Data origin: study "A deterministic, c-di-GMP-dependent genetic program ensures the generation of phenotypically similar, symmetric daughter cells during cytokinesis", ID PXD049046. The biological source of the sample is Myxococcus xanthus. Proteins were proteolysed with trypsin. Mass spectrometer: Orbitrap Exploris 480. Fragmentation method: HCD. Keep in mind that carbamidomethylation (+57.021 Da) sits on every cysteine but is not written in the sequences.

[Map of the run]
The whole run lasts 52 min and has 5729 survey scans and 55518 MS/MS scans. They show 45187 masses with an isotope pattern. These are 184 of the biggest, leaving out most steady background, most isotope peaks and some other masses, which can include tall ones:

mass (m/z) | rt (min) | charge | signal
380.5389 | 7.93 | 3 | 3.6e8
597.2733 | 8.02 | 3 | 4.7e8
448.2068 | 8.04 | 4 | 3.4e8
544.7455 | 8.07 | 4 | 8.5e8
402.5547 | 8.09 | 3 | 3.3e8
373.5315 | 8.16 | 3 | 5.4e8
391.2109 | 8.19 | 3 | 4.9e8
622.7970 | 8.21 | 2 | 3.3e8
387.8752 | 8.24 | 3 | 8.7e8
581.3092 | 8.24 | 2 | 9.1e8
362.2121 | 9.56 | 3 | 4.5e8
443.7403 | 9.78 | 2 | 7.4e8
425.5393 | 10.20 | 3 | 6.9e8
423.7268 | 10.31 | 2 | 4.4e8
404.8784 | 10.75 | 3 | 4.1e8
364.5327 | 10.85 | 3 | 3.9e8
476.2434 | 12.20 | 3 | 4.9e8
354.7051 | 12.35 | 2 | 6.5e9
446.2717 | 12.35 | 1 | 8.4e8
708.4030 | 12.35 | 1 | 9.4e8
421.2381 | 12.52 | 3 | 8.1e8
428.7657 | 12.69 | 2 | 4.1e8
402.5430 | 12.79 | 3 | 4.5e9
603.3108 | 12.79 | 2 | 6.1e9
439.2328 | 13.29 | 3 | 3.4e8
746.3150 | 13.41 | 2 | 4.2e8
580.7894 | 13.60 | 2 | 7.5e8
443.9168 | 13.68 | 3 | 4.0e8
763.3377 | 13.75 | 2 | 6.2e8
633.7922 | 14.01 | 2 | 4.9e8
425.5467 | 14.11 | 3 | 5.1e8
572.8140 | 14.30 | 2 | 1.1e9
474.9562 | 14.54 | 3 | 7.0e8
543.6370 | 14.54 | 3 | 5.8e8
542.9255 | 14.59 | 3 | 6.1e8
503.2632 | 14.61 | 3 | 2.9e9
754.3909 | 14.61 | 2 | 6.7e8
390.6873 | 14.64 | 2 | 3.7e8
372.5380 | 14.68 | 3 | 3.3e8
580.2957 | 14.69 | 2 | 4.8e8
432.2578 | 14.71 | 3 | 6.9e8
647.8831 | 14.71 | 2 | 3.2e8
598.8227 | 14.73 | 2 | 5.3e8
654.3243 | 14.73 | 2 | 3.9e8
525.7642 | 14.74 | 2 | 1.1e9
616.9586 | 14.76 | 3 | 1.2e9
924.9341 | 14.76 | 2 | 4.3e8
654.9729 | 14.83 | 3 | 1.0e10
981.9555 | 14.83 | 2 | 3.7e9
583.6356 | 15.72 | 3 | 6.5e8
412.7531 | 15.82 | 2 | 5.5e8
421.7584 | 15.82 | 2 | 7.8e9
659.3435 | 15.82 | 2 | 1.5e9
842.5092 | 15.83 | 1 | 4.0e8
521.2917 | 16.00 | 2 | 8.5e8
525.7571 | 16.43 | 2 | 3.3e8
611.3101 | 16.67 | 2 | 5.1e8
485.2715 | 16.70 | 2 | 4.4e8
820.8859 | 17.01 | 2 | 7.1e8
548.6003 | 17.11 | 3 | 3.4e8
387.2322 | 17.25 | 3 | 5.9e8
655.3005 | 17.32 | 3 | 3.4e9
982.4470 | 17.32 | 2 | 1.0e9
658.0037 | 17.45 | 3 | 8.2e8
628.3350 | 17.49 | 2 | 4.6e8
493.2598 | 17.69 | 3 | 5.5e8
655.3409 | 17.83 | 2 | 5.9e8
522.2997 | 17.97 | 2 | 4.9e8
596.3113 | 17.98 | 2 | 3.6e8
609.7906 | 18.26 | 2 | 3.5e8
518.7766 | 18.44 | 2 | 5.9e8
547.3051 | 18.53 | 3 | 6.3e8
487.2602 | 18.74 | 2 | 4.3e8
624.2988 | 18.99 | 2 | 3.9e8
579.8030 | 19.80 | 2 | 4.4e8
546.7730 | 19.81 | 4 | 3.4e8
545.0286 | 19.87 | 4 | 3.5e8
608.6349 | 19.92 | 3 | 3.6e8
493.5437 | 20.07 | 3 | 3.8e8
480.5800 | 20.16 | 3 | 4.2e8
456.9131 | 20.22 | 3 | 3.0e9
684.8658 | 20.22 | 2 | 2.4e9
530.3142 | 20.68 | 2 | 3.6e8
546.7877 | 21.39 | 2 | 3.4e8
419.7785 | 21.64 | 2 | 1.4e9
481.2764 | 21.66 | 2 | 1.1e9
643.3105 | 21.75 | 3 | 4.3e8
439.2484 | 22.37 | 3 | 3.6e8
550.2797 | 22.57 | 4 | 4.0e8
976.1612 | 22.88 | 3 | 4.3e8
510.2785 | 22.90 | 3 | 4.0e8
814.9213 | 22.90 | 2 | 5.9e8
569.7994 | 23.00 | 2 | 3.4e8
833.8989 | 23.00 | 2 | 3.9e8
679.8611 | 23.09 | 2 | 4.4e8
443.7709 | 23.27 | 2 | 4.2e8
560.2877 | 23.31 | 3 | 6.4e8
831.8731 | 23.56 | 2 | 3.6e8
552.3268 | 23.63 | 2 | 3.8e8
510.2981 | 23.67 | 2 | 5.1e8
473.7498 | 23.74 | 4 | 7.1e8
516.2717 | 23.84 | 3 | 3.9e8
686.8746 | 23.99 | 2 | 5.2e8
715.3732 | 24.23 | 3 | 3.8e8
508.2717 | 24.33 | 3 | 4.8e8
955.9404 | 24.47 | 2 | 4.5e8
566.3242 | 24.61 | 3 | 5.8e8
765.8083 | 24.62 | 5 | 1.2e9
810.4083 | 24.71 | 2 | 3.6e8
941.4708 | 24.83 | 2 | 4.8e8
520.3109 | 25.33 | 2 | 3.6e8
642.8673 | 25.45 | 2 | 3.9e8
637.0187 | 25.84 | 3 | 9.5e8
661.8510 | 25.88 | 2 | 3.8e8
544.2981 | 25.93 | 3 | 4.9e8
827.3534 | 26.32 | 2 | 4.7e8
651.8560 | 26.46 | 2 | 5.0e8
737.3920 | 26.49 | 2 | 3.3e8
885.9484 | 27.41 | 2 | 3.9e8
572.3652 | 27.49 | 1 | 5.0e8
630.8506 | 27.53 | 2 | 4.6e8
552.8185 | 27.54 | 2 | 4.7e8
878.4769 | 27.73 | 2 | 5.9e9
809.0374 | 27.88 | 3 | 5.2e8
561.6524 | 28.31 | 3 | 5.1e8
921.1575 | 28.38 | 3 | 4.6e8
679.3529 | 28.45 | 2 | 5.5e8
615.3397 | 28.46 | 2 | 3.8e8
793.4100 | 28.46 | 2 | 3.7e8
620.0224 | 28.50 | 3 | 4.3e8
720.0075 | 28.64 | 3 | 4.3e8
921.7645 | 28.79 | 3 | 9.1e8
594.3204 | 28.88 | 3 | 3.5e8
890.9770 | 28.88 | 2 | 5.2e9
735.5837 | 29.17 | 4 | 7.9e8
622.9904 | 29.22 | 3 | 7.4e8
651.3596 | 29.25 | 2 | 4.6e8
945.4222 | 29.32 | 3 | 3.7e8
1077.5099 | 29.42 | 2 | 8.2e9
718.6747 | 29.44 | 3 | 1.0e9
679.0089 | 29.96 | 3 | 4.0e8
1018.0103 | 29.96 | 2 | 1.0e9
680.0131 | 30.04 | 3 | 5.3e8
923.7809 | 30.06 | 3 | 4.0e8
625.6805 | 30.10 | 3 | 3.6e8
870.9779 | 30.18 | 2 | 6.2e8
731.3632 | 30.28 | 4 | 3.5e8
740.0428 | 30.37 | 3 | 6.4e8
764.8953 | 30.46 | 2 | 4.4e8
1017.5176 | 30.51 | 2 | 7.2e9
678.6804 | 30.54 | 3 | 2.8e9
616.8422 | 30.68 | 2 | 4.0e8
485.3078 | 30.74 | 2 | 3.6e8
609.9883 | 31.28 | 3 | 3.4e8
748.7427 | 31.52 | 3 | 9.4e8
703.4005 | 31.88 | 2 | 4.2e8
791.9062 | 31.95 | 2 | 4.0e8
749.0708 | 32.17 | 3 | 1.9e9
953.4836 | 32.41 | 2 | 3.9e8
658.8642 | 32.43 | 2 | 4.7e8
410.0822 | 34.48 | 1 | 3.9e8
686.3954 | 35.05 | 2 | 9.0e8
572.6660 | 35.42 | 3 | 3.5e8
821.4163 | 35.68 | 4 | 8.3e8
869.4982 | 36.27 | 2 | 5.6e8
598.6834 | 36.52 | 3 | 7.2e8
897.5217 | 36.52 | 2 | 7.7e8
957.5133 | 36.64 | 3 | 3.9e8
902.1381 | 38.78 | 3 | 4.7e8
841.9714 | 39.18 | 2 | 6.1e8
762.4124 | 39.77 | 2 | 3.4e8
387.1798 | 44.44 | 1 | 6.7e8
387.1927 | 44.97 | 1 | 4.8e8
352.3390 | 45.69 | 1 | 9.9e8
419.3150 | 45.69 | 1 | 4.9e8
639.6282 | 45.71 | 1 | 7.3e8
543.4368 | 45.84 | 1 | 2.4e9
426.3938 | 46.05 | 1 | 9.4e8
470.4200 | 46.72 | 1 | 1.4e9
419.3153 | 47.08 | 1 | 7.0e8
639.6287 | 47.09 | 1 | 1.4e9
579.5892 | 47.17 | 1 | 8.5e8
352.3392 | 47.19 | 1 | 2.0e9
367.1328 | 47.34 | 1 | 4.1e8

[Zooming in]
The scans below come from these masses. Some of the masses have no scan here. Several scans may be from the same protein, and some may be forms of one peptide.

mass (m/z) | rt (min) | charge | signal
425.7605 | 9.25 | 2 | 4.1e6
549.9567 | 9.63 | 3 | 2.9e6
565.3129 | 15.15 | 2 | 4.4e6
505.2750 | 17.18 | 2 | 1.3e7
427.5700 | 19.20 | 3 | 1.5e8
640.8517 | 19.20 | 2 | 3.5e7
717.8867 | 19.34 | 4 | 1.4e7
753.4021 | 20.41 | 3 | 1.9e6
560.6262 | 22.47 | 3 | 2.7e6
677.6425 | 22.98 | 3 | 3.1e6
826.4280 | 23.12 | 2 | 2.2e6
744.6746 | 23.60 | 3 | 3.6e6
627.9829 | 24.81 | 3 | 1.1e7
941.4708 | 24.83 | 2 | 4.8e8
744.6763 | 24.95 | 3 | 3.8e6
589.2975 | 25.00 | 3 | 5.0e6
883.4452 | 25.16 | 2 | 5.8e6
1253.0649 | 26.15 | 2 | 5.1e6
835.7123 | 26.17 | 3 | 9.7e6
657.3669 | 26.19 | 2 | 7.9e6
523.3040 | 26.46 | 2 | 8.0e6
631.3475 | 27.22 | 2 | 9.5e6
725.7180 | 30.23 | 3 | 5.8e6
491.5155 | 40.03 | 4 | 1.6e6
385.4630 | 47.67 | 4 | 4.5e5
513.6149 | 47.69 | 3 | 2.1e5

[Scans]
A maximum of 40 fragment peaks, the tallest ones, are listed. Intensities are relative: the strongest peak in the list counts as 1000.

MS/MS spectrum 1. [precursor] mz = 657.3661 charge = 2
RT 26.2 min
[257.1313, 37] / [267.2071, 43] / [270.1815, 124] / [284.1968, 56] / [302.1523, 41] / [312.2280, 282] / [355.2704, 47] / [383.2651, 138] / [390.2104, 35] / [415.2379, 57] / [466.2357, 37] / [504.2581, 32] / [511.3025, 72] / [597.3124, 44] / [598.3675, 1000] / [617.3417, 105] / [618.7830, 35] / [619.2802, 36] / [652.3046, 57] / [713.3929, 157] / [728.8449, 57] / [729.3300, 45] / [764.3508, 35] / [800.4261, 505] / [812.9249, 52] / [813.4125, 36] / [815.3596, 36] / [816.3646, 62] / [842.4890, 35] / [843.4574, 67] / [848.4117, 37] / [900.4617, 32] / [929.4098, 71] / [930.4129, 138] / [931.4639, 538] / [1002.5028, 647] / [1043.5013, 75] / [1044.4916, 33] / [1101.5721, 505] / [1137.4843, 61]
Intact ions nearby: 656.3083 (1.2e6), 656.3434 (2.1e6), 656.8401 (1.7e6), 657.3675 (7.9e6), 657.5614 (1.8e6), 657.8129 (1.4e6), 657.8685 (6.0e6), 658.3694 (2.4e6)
Fragment ions: 598.3675 is y5, 713.3929 is y6, 800.4261 is y7, 931.4639 is y8, 466.2357 is y8++, 1002.5028 is y9, 1101.5721 is y10, 312.2280 is b3, 383.2651 is b4, 813.4125 is b8, 355.2704 is a4, 270.1815 is VVA internal, 302.1523 is VAM internal
Ranked matches: {"LVVAMSDPLNVR": "very strong, 99%"}

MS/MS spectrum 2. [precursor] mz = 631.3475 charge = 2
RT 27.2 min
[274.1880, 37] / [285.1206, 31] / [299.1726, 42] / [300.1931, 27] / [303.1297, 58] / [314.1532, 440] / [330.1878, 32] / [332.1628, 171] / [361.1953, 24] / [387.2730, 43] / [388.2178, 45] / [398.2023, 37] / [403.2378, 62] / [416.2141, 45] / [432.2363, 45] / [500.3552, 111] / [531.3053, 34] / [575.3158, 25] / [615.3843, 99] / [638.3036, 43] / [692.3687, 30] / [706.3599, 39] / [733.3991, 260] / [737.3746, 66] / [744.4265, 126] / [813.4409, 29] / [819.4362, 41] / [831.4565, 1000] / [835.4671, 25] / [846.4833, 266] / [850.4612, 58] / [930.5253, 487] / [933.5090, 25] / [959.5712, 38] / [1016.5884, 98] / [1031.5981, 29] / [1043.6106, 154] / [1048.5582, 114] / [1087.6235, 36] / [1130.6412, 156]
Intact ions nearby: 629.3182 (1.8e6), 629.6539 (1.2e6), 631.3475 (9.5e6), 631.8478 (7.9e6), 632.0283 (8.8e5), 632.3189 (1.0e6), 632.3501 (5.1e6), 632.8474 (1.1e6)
Fragment ions: 274.1880 is y2, 387.2730 is y3, 500.3552 is y4, 615.3843 is y5, 744.4265 is y6, 831.4565 is y7, 930.5253 is y8, 1043.6106 is y9, 1130.6412 is y10, 332.1628 is b3, 813.4409 is y7-H2O, 314.1532 is b3-H2O, 300.1931 is SLV internal
Ranked matches: {"MSLVSEDILVR": "very strong, 99%"}

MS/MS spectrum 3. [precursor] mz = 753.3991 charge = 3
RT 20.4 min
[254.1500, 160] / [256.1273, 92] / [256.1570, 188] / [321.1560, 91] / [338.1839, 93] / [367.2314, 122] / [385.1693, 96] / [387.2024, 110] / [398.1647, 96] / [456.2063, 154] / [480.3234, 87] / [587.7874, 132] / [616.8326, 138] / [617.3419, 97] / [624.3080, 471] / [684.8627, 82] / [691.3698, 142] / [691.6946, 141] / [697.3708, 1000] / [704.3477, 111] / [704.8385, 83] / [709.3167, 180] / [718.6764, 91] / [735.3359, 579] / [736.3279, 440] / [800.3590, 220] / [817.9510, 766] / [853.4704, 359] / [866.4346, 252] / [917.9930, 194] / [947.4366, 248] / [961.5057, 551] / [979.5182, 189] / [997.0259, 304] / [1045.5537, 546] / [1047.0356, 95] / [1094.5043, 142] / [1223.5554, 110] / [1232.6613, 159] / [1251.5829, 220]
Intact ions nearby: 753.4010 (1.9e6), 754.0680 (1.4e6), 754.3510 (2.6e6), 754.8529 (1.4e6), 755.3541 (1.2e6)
Fragment ions: 817.9510 is y17++, 853.4704 is y18++, 917.9930 is y19++, 961.5057 is y20++, 997.0259 is y21++, 1045.5537 is y22++, 697.3708 is y22+++, 256.1273 is PAS internal, 385.1693 is PASE internal, 456.2063 is PASEA internal
Ranked matches: {"PAPASEAPAARPAAASGSPAELLR": "strong, 90%"}

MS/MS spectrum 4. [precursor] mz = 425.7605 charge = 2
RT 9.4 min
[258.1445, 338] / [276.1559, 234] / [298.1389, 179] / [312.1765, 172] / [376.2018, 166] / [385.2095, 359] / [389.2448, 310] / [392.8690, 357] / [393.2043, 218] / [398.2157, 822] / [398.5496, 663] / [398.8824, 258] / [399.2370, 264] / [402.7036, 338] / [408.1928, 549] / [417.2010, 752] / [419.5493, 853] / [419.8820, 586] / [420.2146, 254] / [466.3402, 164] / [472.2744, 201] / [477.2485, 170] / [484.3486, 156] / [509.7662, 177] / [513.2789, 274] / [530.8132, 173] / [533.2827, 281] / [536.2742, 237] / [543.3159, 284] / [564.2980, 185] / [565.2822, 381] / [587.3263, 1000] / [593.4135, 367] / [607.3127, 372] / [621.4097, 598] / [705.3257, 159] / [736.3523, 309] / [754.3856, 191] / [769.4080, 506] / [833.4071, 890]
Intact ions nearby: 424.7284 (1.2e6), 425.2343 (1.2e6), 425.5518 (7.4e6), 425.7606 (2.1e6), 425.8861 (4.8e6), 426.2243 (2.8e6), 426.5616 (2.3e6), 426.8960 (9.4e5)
Fragment ions: nothing assigned
Ranked matches: unassigned

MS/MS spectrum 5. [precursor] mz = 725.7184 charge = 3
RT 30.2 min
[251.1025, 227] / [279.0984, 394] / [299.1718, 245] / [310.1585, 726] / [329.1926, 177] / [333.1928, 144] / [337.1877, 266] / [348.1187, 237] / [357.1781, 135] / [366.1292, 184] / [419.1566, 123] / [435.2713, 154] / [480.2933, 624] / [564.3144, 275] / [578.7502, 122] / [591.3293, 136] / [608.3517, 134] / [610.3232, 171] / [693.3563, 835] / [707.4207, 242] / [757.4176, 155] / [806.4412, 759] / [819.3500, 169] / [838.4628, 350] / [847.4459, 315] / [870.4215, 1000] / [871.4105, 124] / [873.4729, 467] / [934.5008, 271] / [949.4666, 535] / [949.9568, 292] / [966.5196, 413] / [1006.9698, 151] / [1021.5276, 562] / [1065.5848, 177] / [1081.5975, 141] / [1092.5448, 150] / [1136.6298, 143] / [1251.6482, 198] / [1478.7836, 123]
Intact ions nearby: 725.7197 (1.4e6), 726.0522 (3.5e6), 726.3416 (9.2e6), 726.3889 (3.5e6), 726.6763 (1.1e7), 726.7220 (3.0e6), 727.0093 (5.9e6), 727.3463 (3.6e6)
Fragment ions: 480.2933 is y4, 608.3517 is y5, 707.4207 is y6, 838.4628 is y7, 966.5196 is y8, 1065.5848 is y9, 1136.6298 is y10, 1251.6482 is y11, 1478.7836 is y13, 873.4729 is y16++, 299.1718 is b3, 591.3293 is y5-NH3, 1092.5448 is b11-H2O, 610.3232 is PAVNLD internal
Ranked matches: {"QLGMPAVNLDAVQMVQPHVK": "very strong, 99%"}

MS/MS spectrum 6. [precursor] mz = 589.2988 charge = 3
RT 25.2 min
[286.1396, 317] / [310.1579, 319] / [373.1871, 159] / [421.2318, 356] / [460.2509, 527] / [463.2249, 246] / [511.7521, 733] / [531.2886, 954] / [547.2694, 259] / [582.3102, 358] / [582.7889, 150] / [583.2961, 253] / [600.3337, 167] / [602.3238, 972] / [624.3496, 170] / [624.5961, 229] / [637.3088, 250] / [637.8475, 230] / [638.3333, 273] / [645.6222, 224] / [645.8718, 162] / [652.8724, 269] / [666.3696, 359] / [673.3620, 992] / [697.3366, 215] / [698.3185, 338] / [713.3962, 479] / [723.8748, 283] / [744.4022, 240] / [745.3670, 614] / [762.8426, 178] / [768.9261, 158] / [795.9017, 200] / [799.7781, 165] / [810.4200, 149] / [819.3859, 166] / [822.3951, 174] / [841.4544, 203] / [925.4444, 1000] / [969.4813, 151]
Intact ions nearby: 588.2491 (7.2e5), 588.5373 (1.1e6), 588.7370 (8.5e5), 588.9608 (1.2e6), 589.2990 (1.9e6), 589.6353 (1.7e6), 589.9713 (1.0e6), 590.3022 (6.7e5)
Fragment ions: nothing assigned
Ranked matches: unassigned

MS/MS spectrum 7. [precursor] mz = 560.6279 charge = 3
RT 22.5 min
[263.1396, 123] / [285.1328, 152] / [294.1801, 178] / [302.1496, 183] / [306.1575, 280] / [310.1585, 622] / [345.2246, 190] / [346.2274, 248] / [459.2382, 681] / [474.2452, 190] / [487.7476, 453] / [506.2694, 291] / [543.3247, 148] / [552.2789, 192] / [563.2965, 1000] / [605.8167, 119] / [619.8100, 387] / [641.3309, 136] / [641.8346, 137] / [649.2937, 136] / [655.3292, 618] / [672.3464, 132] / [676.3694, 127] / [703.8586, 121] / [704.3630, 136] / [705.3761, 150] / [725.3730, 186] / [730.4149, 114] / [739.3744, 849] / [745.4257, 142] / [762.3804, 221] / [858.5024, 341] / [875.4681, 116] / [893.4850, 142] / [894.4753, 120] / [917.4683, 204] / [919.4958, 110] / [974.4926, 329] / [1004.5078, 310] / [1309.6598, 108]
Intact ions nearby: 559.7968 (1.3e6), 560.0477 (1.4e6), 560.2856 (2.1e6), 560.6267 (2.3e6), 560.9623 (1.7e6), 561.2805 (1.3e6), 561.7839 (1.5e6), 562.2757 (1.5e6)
Fragment ions: 676.3694 is y7, 649.2937 is b6, 762.3804 is b7, 875.4681 is b8, 1004.5078 is b9, 619.8100 is b11++, 1309.6598 is b12, 655.3292 is b12++, 703.8586 is b13++, 739.3744 is b14++, 306.1575 is PHA internal, 474.2452 is PHAPA internal, 704.3630 is b13++ 13C
Ranked matches: {"KDGQYGLIEPHAPAIA": "very strong, 99%"}

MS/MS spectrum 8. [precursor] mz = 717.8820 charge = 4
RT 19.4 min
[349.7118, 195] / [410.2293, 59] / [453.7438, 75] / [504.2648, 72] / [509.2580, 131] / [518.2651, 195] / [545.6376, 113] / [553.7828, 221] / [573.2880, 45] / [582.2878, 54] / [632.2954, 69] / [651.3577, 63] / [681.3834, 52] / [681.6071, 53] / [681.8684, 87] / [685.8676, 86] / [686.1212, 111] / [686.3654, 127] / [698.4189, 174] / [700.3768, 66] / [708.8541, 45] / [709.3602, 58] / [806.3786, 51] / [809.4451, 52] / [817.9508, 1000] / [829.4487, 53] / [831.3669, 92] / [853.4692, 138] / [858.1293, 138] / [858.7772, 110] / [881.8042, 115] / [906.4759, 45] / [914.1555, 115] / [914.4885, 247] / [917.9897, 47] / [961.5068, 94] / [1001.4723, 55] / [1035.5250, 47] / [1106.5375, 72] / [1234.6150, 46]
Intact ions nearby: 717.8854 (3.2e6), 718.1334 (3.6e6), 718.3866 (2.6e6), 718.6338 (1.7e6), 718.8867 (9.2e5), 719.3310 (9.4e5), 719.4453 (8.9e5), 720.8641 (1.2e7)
Against scan 3, this peptide measures about 610.32 Da heavier. Recurring here: scan 3's y17++, y18++, y19++ and y20++.
Fragment ions: 698.4189 is y6, 349.7118 is y6++, 817.9508 is y17++, 545.6376 is y17+++, 853.4692 is y18++, 917.9897 is y19++, 961.5068 is y20++, 858.1293 is y27+++, 881.8042 is y28+++, 914.1555 is y29+++, 685.8676 is y29++++, 582.2878 is b13++, 1234.6150 is b14, 809.4451 is y17-NH3++, 509.2580 is b12-NH3++, 573.2880 is b13-H2O++, 686.1212 is y29++++ 13C, 914.4885 is y29+++ 13C
Ranked matches: {"GAPASARPAPASEAPAARPAAASGSPAELLR": "strong, 90%"}

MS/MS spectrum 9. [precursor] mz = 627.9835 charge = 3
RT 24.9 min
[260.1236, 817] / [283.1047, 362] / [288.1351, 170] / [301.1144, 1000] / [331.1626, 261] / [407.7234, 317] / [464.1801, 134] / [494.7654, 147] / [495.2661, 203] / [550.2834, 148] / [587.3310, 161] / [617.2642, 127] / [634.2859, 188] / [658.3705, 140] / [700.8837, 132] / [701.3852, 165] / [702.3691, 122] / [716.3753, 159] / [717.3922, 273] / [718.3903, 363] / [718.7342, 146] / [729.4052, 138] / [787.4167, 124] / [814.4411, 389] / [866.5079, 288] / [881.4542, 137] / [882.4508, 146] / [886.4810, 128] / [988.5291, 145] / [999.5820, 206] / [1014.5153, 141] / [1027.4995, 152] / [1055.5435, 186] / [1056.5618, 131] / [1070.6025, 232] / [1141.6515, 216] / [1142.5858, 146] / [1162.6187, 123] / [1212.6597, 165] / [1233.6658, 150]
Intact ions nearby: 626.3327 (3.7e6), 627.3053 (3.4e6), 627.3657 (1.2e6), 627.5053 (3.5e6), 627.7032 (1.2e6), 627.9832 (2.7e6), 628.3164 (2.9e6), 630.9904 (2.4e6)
Fragment ions: 701.3852 is y8, 301.1144 is b3, 464.1801 is b4, 634.2859 is b6, 260.1236 is y3-H2O, 331.1626 is y4-H2O, 988.5291 is y11-H2O, 494.7654 is y11-H2O++, 700.8837 is y15-H2O++, 283.1047 is b3-H2O, 617.2642 is b6-NH3, 587.3310 is PHAPAI internal
Ranked matches: {"DGQYGLIEPHAPAIAATGT": "weak, 60%"}

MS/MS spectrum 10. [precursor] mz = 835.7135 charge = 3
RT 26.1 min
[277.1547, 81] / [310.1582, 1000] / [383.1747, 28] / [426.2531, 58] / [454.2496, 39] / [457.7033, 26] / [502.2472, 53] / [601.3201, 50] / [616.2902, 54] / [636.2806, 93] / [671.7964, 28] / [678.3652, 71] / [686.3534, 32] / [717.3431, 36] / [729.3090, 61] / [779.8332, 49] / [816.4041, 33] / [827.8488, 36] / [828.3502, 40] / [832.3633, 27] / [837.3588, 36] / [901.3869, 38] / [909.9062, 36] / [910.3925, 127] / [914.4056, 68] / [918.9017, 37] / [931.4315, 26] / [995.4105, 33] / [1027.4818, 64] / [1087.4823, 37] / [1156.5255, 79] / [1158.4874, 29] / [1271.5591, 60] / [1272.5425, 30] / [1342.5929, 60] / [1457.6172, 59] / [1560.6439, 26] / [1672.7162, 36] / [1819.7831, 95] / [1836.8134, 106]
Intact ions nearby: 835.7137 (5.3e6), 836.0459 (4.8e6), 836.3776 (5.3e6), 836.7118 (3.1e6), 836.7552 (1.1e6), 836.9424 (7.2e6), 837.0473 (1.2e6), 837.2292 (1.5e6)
Fragment ions: 686.3534 is y4, 277.1547 is b2, 914.4056 is b7, 457.7033 is b7++, 1027.4818 is b8, 1156.5255 is b9, 1271.5591 is b10, 636.2806 is b10++, 1342.5929 is b11, 671.7964 is b11++, 1457.6172 is b12, 729.3090 is b12++, 779.8332 is b13++, 1672.7162 is b14, 1819.7831 is b15, 910.3925 is b15++, 1087.4823 is b16++, 816.4041 is y5-NH3, 827.8488 is b14-H2O++, 828.3502 is b14-NH3++, 901.3869 is b15-H2O++, 426.2531 is K[+226.0776]V-CO internal, 454.2496 is K[+226.0776]V internal, 502.2472 is FK[+226.0776] internal, 601.3201 is FK[+226.0776]V internal, 616.2902 is NFK[+226.0776] internal, 717.3431 is TNFK[+226.0776] internal
Ranked matches: {"IYEQNHELEDADTNFK[+226.0776]VVD": "strong, 90%"}

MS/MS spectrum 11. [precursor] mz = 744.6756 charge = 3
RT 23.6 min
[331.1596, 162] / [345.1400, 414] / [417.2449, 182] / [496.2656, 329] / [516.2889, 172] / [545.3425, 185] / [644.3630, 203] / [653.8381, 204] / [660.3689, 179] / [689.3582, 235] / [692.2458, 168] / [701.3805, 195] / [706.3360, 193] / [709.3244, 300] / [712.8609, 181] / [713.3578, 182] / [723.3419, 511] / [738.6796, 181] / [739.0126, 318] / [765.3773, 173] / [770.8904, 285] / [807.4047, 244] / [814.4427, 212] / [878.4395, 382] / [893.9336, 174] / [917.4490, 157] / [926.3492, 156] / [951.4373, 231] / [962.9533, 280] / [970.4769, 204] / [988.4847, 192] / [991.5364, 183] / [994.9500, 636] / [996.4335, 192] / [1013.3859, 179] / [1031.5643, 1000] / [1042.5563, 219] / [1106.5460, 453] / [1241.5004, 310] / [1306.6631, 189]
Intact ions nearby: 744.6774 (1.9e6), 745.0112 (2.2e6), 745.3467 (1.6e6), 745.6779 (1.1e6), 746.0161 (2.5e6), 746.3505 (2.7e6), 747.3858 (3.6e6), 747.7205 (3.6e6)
Fragment ions: 417.2449 is y3, 545.3425 is y4, 660.3689 is y5, 807.4047 is y6, 878.4395 is y7, 991.5364 is y8, 496.2656 is y8++, 1106.5460 is y9, 1306.6631 is y11, 653.8381 is y11++, 689.3582 is y12++, 770.8904 is y13++, 893.9336 is y15++, 951.4373 is y16++, 994.9500 is y17++, 706.3360 is y18+++, 331.1596 is b3, 692.2458 is b6, 926.3492 is b8, 1013.3859 is b9, 1241.5004 is b11, 814.4427 is y7-CH4SO, 1042.5563 is y9-CH4SO, 962.9533 is y17-CH4SO++, 723.3419 is precursor-CH4SO+++, 738.6796 is precursor-H2O+++, 739.0126 is precursor-NH3+++
Ranked matches: {"DKSDDMYASIDLAM[+15.9949]DKIER": "very strong, 99%"}

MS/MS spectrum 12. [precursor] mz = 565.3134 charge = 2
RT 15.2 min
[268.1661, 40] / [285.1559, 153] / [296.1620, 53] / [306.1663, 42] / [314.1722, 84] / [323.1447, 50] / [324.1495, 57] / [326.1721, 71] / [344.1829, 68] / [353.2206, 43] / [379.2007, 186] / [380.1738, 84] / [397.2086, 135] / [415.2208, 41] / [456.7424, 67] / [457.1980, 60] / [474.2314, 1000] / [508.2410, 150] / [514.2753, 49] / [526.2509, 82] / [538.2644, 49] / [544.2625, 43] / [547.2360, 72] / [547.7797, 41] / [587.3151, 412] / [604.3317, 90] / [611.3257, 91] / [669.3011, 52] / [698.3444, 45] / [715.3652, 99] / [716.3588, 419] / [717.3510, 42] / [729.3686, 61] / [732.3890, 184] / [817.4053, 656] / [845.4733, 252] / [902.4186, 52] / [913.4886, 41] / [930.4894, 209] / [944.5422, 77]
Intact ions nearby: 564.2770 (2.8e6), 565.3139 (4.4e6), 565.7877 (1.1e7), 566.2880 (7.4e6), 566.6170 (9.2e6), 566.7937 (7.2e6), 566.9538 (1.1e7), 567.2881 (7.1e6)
Fragment ions: 604.3317 is y5, 732.3890 is y6, 845.4733 is y7, 944.5422 is y8, 285.1559 is b3, 715.3652 is y6-NH3
Ranked matches: {"ANVLQESQLK": "strong, 90%"}
Probably mixed in: EALTEIPSDR/2 at m/z 565.79, with 314.1722 is b3, 415.2208 is b4, 474.2314 is y4, 544.2625 is b5, 587.3151 is y5, 716.3588 is y6, 817.4053 is y7, 930.4894 is y8

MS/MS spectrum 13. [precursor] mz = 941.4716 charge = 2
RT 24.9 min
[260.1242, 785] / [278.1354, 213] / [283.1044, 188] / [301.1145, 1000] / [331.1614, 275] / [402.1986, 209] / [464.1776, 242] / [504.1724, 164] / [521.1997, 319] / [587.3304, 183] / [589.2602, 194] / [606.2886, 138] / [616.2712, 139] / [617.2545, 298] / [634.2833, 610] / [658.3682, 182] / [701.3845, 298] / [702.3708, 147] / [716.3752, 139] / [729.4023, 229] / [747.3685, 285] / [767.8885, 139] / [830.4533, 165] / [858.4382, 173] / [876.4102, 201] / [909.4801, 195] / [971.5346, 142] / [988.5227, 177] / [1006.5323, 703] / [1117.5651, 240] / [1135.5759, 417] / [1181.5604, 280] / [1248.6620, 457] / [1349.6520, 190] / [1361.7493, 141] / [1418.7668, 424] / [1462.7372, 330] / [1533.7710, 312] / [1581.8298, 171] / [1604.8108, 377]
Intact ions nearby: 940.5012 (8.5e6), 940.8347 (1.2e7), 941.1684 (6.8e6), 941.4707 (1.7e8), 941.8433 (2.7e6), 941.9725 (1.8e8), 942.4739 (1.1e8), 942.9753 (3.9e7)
Fragment ions: 278.1354 is y3, 701.3845 is y8, 909.4801 is y10, 1006.5323 is y11, 1135.5759 is y12, 1248.6620 is y13, 1361.7493 is y14, 1418.7668 is y15, 1581.8298 is y16, 301.1145 is b3, 464.1776 is b4, 521.1997 is b5, 634.2833 is b6, 747.3685 is b7, 876.4102 is b8, 1181.5604 is b11, 1349.6520 is b13, 1462.7372 is b14, 1533.7710 is b15, 1604.8108 is b16, 260.1242 is y3-H2O, 331.1614 is y4-H2O, 402.1986 is y5-H2O, 988.5227 is y11-H2O, 1117.5651 is y12-H2O, 283.1044 is b3-H2O, 504.1724 is b5-NH3, 616.2712 is b6-H2O, 617.2545 is b6-NH3, 606.2886 is a6, 587.3304 is PHAPAI internal
Ranked matches: {"DGQYGLIEPHAPAIAATGT": "very strong, 99%"}

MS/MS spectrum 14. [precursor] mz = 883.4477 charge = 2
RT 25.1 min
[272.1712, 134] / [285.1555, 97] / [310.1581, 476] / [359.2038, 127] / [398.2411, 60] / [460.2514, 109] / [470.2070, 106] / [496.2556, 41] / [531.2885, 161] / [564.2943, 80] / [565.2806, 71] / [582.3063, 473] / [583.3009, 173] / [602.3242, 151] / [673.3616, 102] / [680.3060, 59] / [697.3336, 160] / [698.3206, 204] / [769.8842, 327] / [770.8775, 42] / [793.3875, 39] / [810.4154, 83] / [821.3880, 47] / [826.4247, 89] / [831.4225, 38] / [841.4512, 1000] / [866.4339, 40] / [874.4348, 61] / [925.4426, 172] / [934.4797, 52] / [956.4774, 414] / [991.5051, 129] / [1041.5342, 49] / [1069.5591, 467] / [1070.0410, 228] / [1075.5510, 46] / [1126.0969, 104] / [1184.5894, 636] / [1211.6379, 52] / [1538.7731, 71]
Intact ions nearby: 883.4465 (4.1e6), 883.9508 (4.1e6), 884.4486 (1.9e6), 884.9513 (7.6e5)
Fragment ions: 272.1712 is y2, 359.2038 is y3, 460.2514 is y4, 531.2885 is y5, 602.3242 is y6, 673.3616 is y7, 841.4512 is y9, 956.4774 is y10, 1069.5591 is y11, 1184.5894 is y12, 1538.7731 is y13, 769.8842 is y13++, 826.4247 is y14++, 582.3063 is b3, 697.3336 is b4, 810.4154 is b5, 925.4426 is b6, 564.2943 is b3-H2O, 565.2806 is b3-NH3, 680.3060 is b4-NH3, 793.3875 is b5-NH3, 874.4348 is precursor-H2O++, 285.1555 is AAAA internal, 470.2070 is K[+226.0776]D internal, 698.3206 is K[+226.0776]DLD internal
Ranked matches: {"NLK[+226.0776]DLDPAAAATSPR": "strong, 90%"}

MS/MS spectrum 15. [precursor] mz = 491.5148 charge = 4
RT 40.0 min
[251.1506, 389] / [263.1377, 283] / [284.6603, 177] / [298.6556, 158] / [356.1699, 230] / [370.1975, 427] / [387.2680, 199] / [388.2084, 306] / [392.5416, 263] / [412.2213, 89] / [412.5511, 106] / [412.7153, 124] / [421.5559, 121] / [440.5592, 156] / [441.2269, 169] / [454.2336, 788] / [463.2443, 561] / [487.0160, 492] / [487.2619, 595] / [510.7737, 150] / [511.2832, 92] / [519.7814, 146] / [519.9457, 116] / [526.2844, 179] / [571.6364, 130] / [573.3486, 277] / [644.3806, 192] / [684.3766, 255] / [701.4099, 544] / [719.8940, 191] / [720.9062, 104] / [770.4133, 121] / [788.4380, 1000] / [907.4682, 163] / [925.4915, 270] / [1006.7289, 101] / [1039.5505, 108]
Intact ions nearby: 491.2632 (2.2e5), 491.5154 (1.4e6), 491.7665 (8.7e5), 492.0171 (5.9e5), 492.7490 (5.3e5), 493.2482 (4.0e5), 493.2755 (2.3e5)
Fragment ions: 387.2680 is y3, 573.3486 is y4, 644.3806 is y5, 701.4099 is y6, 788.4380 is y7, 925.4915 is y8, 684.3766 is y12++, 719.8940 is y13++, 571.6364 is y15+++, 251.1506 is b2, 388.2084 is b3, 263.1377 is b4++, 298.6556 is b5++, 356.1699 is b6++, 412.7153 is b7++, 463.2443 is b8++, 519.7814 is b9++, 392.5416 is b10+++, 421.5559 is b11+++, 440.5592 is b12+++, 511.2832 is y9-NH3++, 370.1975 is b3-H2O, 907.4682 is b8-H2O, 454.2336 is b8-H2O++, 510.7737 is b9-H2O++, 487.0160 is precursor-H2O++++, 487.2619 is precursor-NH3++++
Ranked matches: {"HLHHADITIHSGAWVLR": "very strong, 99%"}

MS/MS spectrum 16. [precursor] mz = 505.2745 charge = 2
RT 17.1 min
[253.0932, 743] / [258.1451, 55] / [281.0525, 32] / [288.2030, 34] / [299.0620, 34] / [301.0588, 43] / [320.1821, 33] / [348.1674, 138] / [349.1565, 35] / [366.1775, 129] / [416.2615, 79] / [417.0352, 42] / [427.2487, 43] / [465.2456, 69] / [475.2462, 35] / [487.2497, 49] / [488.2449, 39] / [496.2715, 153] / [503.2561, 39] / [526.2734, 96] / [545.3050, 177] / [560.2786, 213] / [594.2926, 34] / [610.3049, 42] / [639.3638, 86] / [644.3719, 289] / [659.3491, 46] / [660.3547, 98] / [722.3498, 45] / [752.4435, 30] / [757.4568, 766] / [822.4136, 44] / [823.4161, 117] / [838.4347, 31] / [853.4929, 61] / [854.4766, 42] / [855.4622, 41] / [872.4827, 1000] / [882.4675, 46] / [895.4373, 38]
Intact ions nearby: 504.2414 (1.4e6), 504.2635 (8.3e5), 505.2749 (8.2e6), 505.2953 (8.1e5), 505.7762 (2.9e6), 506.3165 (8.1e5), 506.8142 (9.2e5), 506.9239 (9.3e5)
Fragment ions: 288.2030 is y2, 416.2615 is y3, 545.3050 is y4, 644.3719 is y5, 757.4568 is y6, 872.4827 is y7, 253.0932 is b2, 366.1775 is b3, 465.2456 is b4, 594.2926 is b5, 722.3498 is b6, 854.4766 is y7-H2O, 855.4622 is y7-NH3, 348.1674 is b3-H2O, 496.2715 is precursor-H2O++
Ranked matches: {"HDLVEQLR": "very strong, 99%"}

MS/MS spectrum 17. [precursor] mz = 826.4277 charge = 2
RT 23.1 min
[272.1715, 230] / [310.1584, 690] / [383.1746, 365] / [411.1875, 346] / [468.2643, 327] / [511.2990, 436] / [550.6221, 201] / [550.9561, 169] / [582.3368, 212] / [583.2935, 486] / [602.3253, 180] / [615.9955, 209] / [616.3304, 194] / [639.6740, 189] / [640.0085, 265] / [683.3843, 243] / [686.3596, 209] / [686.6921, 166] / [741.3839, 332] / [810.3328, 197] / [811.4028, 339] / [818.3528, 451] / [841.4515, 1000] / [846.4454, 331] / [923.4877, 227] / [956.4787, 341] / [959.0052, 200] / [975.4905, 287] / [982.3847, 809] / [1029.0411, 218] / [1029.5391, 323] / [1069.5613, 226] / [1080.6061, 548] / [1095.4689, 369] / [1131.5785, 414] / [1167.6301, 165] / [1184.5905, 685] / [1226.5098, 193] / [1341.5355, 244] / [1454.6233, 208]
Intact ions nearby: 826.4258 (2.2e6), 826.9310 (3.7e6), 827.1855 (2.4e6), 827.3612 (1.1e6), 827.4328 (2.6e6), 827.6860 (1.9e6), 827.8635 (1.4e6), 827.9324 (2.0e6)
Fragment ions: 272.1715 is y2, 602.3253 is y6, 841.4515 is y9, 956.4787 is y10, 1069.5613 is y11, 1184.5905 is y12, 468.2643 is b2, 583.2935 is b3, 811.4028 is b5
Ranked matches: {"LK[+226.0776]DLDPAAAATSPR": "weak, 40%"}

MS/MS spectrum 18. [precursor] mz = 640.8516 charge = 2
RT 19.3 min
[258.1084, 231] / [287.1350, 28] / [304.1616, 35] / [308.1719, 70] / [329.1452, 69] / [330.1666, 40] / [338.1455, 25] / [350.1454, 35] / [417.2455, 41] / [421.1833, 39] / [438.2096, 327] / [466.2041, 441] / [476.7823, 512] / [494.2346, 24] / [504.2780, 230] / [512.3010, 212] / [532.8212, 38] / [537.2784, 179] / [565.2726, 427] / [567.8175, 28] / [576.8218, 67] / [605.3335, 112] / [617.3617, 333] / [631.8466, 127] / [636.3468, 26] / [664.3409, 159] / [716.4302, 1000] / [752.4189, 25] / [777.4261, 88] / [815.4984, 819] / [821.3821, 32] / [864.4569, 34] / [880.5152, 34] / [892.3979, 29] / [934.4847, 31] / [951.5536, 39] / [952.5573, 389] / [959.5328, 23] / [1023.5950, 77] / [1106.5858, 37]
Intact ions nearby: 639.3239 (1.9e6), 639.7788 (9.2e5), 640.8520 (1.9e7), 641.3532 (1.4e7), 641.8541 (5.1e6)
Fragment ions: 304.1616 is y2, 417.2455 is y3, 504.2780 is y4, 617.3617 is y5, 716.4302 is y6, 815.4984 is y7, 952.5573 is y8, 476.7823 is y8++, 1023.5950 is y9, 512.3010 is y9++, 576.8218 is y10++, 605.3335 is y11++, 258.1084 is b3, 329.1452 is b4, 466.2041 is b5, 565.2726 is b6, 664.3409 is b7, 777.4261 is b8, 864.4569 is b9, 1106.5858 is b11, 287.1350 is y2-NH3, 567.8175 is y10-H2O++, 959.5328 is b10-H2O, 438.2096 is a5, 537.2784 is a6, 636.3468 is a7, 631.8466 is precursor-H2O++, 308.1719 is AHV internal, 330.1666 is SLE internal, 338.1455 is EAH internal
Ranked matches: {"AGEAHVVLSLER": "very strong, 99%"}

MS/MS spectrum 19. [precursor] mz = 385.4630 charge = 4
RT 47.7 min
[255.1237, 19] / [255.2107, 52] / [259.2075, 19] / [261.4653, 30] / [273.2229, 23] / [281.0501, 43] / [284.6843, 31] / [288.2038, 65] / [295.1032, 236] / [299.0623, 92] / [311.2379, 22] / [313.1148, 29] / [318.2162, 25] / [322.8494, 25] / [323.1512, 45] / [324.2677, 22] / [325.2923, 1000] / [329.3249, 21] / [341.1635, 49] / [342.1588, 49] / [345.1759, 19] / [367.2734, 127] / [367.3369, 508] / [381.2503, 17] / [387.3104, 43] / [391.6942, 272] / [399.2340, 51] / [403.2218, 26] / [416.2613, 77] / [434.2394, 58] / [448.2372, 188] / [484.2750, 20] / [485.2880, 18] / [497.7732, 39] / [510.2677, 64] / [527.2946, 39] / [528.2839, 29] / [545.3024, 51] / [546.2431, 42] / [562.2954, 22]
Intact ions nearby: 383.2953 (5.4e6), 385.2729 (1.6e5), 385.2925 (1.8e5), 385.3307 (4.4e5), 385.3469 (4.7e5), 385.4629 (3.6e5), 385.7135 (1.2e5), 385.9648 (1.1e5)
Relative to scan 16, this peptide measures about 529.29 Da heavier. The peaks in common include that scan's y2, y3 and y4.
Fragment ions: 288.2038 is y2, 416.2613 is y3, 545.3024 is y4, 391.6942 is b6++, 261.4653 is b6+++, 448.2372 is b7++, 497.7732 is b8++, 562.2954 is b9++, 399.2340 is y3-NH3, 527.2946 is y4-H2O, 528.2839 is y4-NH3
Ranked matches: {"VHHRHDLVEQLR": "strong, 90%"}

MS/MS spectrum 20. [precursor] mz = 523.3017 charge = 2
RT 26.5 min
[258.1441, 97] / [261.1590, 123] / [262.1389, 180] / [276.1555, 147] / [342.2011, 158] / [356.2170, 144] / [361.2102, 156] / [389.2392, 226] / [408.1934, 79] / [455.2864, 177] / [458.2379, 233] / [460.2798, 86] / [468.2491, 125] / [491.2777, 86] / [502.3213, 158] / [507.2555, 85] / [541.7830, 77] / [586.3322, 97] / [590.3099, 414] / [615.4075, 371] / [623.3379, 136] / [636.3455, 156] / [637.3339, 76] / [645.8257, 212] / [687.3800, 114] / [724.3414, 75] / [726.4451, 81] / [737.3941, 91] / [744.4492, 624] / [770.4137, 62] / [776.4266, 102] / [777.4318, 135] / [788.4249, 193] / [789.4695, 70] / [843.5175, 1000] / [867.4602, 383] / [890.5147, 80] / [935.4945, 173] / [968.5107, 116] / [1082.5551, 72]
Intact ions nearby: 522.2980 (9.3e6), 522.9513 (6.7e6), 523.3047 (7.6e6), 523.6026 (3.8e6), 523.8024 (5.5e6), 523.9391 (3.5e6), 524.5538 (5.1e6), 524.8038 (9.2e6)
Fragment ions: 276.1555 is y2, 389.2392 is y3, 502.3213 is y4, 615.4075 is y5, 744.4492 is y6, 843.5175 is y7, 258.1441 is y2-H2O, 726.4451 is y6-H2O, 342.2011 is VEL internal, 455.2864 is VELL internal
Ranked matches: {"AMVELLIEK": "very strong, 99%"}
Probably mixed in: LELDKTPFYVVDK/3 at m/z 522.95, with 262.1389 is y2, 356.2170 is b3, 361.2102 is y3, 460.2798 is y4, 623.3379 is y5, 867.4602 is y7, 968.5107 is y8

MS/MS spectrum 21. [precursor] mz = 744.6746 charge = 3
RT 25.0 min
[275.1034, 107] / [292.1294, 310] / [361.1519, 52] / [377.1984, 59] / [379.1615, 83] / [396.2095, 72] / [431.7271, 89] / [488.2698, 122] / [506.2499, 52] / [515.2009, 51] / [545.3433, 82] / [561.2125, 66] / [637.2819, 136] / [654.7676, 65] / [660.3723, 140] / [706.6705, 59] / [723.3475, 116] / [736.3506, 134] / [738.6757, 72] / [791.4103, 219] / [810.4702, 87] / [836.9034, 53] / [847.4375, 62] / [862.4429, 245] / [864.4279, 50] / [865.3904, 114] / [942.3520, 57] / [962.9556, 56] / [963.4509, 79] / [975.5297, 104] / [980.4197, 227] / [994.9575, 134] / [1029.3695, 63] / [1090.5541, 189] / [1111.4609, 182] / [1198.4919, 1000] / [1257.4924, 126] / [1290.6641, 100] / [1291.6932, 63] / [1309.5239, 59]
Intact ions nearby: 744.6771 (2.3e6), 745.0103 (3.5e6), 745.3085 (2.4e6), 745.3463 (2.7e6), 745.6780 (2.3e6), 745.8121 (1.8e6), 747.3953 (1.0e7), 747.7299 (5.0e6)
The same precursor as scan 11. A modification may sit on another residue here, which would move the fragments between the two sites. Recurring here: scan 11's y4, y5 and y17++.
Fragment ions: 545.3433 is y4, 660.3723 is y5, 791.4103 is y6, 396.2095 is y6++, 862.4429 is y7, 431.7271 is y7++, 975.5297 is y8, 488.2698 is y8++, 1090.5541 is y9, 1290.6641 is y11, 994.9575 is y17++, 561.2125 is b5, 942.3520 is b8, 1029.3695 is b9, 515.2009 is b9++, 1257.4924 is b11, 962.9556 is y17-CH4SO++, 723.3475 is precursor-CH4SO+++, 738.6757 is precursor-H2O+++, 963.4509 is y17-CH4SO++ 13C
Ranked matches: {"DKSDDM[+15.9949]YASIDLAMDKIER": "very strong, 99%"}
Probably mixed in: YQSMDEVMEAMR/2 at m/z 745.31, with 292.1294 is b2, 377.1984 is y3, 379.1615 is b3, 637.2819 is y5, 736.3506 is y6, 865.3904 is y7, 980.4197 is y8, 1111.4609 is y9, 1198.4919 is y10

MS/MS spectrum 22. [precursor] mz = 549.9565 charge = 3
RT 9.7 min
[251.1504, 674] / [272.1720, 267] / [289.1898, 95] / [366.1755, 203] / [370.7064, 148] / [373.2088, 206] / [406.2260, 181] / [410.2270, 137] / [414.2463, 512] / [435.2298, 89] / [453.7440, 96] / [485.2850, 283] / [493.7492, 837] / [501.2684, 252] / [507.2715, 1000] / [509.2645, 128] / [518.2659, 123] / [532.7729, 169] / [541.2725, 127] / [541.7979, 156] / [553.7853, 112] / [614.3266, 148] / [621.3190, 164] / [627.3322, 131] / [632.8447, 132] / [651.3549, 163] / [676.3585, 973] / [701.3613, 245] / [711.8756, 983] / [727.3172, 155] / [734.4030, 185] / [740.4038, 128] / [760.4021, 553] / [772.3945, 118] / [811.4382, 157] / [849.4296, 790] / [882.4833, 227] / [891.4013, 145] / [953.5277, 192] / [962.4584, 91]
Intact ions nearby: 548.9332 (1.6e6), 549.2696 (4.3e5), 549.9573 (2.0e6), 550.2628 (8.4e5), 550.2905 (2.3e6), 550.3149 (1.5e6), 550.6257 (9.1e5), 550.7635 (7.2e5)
Fragment ions: 414.2463 is y4, 485.2850 is y5, 614.3266 is y6, 701.3613 is y7, 772.3945 is y8, 435.2298 is y9++, 632.8447 is y13++, 676.3585 is y14++, 711.8756 is y15++, 760.4021 is y16++, 507.2715 is y16+++, 366.1755 is b5-H2O, 509.2645 is b12-NH3++
Ranked matches: {"GAPASARPAPASEAPAAR": "very strong, 99%"}

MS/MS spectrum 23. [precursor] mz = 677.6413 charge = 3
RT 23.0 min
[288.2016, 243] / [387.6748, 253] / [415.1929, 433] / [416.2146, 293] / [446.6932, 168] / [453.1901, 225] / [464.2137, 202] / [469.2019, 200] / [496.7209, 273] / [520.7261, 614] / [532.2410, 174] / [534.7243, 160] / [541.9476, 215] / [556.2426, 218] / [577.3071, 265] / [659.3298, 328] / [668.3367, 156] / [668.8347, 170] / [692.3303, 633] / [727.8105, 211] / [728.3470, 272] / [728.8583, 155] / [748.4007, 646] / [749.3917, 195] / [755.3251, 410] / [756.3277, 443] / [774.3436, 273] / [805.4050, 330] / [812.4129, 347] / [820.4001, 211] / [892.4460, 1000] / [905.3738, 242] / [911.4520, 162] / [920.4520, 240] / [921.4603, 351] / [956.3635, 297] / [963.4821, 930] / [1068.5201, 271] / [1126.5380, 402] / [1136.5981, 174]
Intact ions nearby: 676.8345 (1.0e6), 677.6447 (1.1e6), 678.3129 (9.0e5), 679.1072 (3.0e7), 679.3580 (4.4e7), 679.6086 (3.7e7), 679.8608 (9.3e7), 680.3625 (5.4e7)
Fragment ions: 464.2137 is y4, 577.3071 is y5, 692.3303 is y6, 805.4050 is y7, 892.4460 is y8, 963.4821 is y9, 1126.5380 is y10, 774.3436 is b7, 387.6748 is b7++, 905.3738 is b8, 453.1901 is b8++, 534.7243 is b9++, 727.8105 is b13++, 756.3277 is b7-H2O
Ranked matches: {"GRDKSDDMYASIDLAMDK": "strong, 90%"}

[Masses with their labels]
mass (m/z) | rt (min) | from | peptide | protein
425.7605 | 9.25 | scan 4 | unknown | -
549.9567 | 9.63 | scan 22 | GAPASARPAPASEAPAAR | General secretion pathway protein E, N-terminal domain protein (Q1D3E0)
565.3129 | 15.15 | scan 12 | ANVLQESQLK | General secretion pathway protein E, N-terminal domain protein (Q1D3E0)
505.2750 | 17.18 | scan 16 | HDLVEQLR | raiA
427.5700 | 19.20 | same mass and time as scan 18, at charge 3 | AGEAHVVLSLER | raiA
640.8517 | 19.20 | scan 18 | AGEAHVVLSLER | raiA
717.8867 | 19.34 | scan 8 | GAPASARPAPASEAPAARPAAASGSPAELLR | General secretion pathway protein E, N-terminal domain protein (Q1D3E0)
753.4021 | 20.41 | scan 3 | PAPASEAPAARPAAASGSPAELLR | General secretion pathway protein E, N-terminal domain protein (Q1D3E0)
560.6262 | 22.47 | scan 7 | KDGQYGLIEPHAPAIA | raiA
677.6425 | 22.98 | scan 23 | GRDKSDDMYASIDLAMDK | raiA
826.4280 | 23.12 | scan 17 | LK[+226.0776]DLDPAAAATSPR (only a guess) | General secretion pathway protein E, N-terminal domain protein (Q1D3E0), if the peptide is right
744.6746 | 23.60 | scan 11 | DKSDDMYASIDLAM[+15.9949]DKIER | raiA
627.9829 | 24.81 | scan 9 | DGQYGLIEPHAPAIAATGT (uncertain) | raiA, if the peptide is right
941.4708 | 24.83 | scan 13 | DGQYGLIEPHAPAIAATGT | raiA
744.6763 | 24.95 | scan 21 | DKSDDM[+15.9949]YASIDLAMDKIER | raiA
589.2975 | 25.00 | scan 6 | unknown | -
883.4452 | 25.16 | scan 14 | NLK[+226.0776]DLDPAAAATSPR | General secretion pathway protein E, N-terminal domain protein (Q1D3E0)
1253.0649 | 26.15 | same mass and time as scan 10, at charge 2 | IYEQNHELEDADTNFK[+226.0776]VVD | General secretion pathway protein E, N-terminal domain protein (Q1D3E0)
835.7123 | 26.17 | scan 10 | IYEQNHELEDADTNFK[+226.0776]VVD | General secretion pathway protein E, N-terminal domain protein (Q1D3E0)
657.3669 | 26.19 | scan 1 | LVVAMSDPLNVR | General secretion pathway protein E, N-terminal domain protein (Q1D3E0)
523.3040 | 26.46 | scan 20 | AMVELLIEK | General secretion pathway protein E, N-terminal domain protein (Q1D3E0)
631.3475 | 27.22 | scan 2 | MSLVSEDILVR | General secretion pathway protein E, N-terminal domain protein (Q1D3E0)
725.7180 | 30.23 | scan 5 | QLGMPAVNLDAVQMVQPHVK | General secretion pathway protein E, N-terminal domain protein (Q1D3E0)
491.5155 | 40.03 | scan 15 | HLHHADITIHSGAWVLR | raiA
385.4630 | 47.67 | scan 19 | VHHRHDLVEQLR | raiA
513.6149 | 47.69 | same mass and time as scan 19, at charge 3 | VHHRHDLVEQLR | raiA

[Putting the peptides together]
- Scans 1, 2, 3, 5, 8, 10, 12, 14, 20 and 22: 10 peptides of General secretion pathway protein E, N-terminal domain protein (MXAN_4667, Q1D3E0). These scans cover residues 13-22, 42-52, 57-76, 101-112, 142-160, 169-214 and 229-237 of its 251 residues. Scan 17 may belong here too.
- Scans 7, 11, 13, 15, 16, 18, 19, 21 and 23: 8 peptides of Ribosome hibernation promoting factor (raiA, A0A7Y4MNJ1). These scans cover residues 34-83, 101-112 and 203-222 of its 222 residues. Scan 9 may belong here too.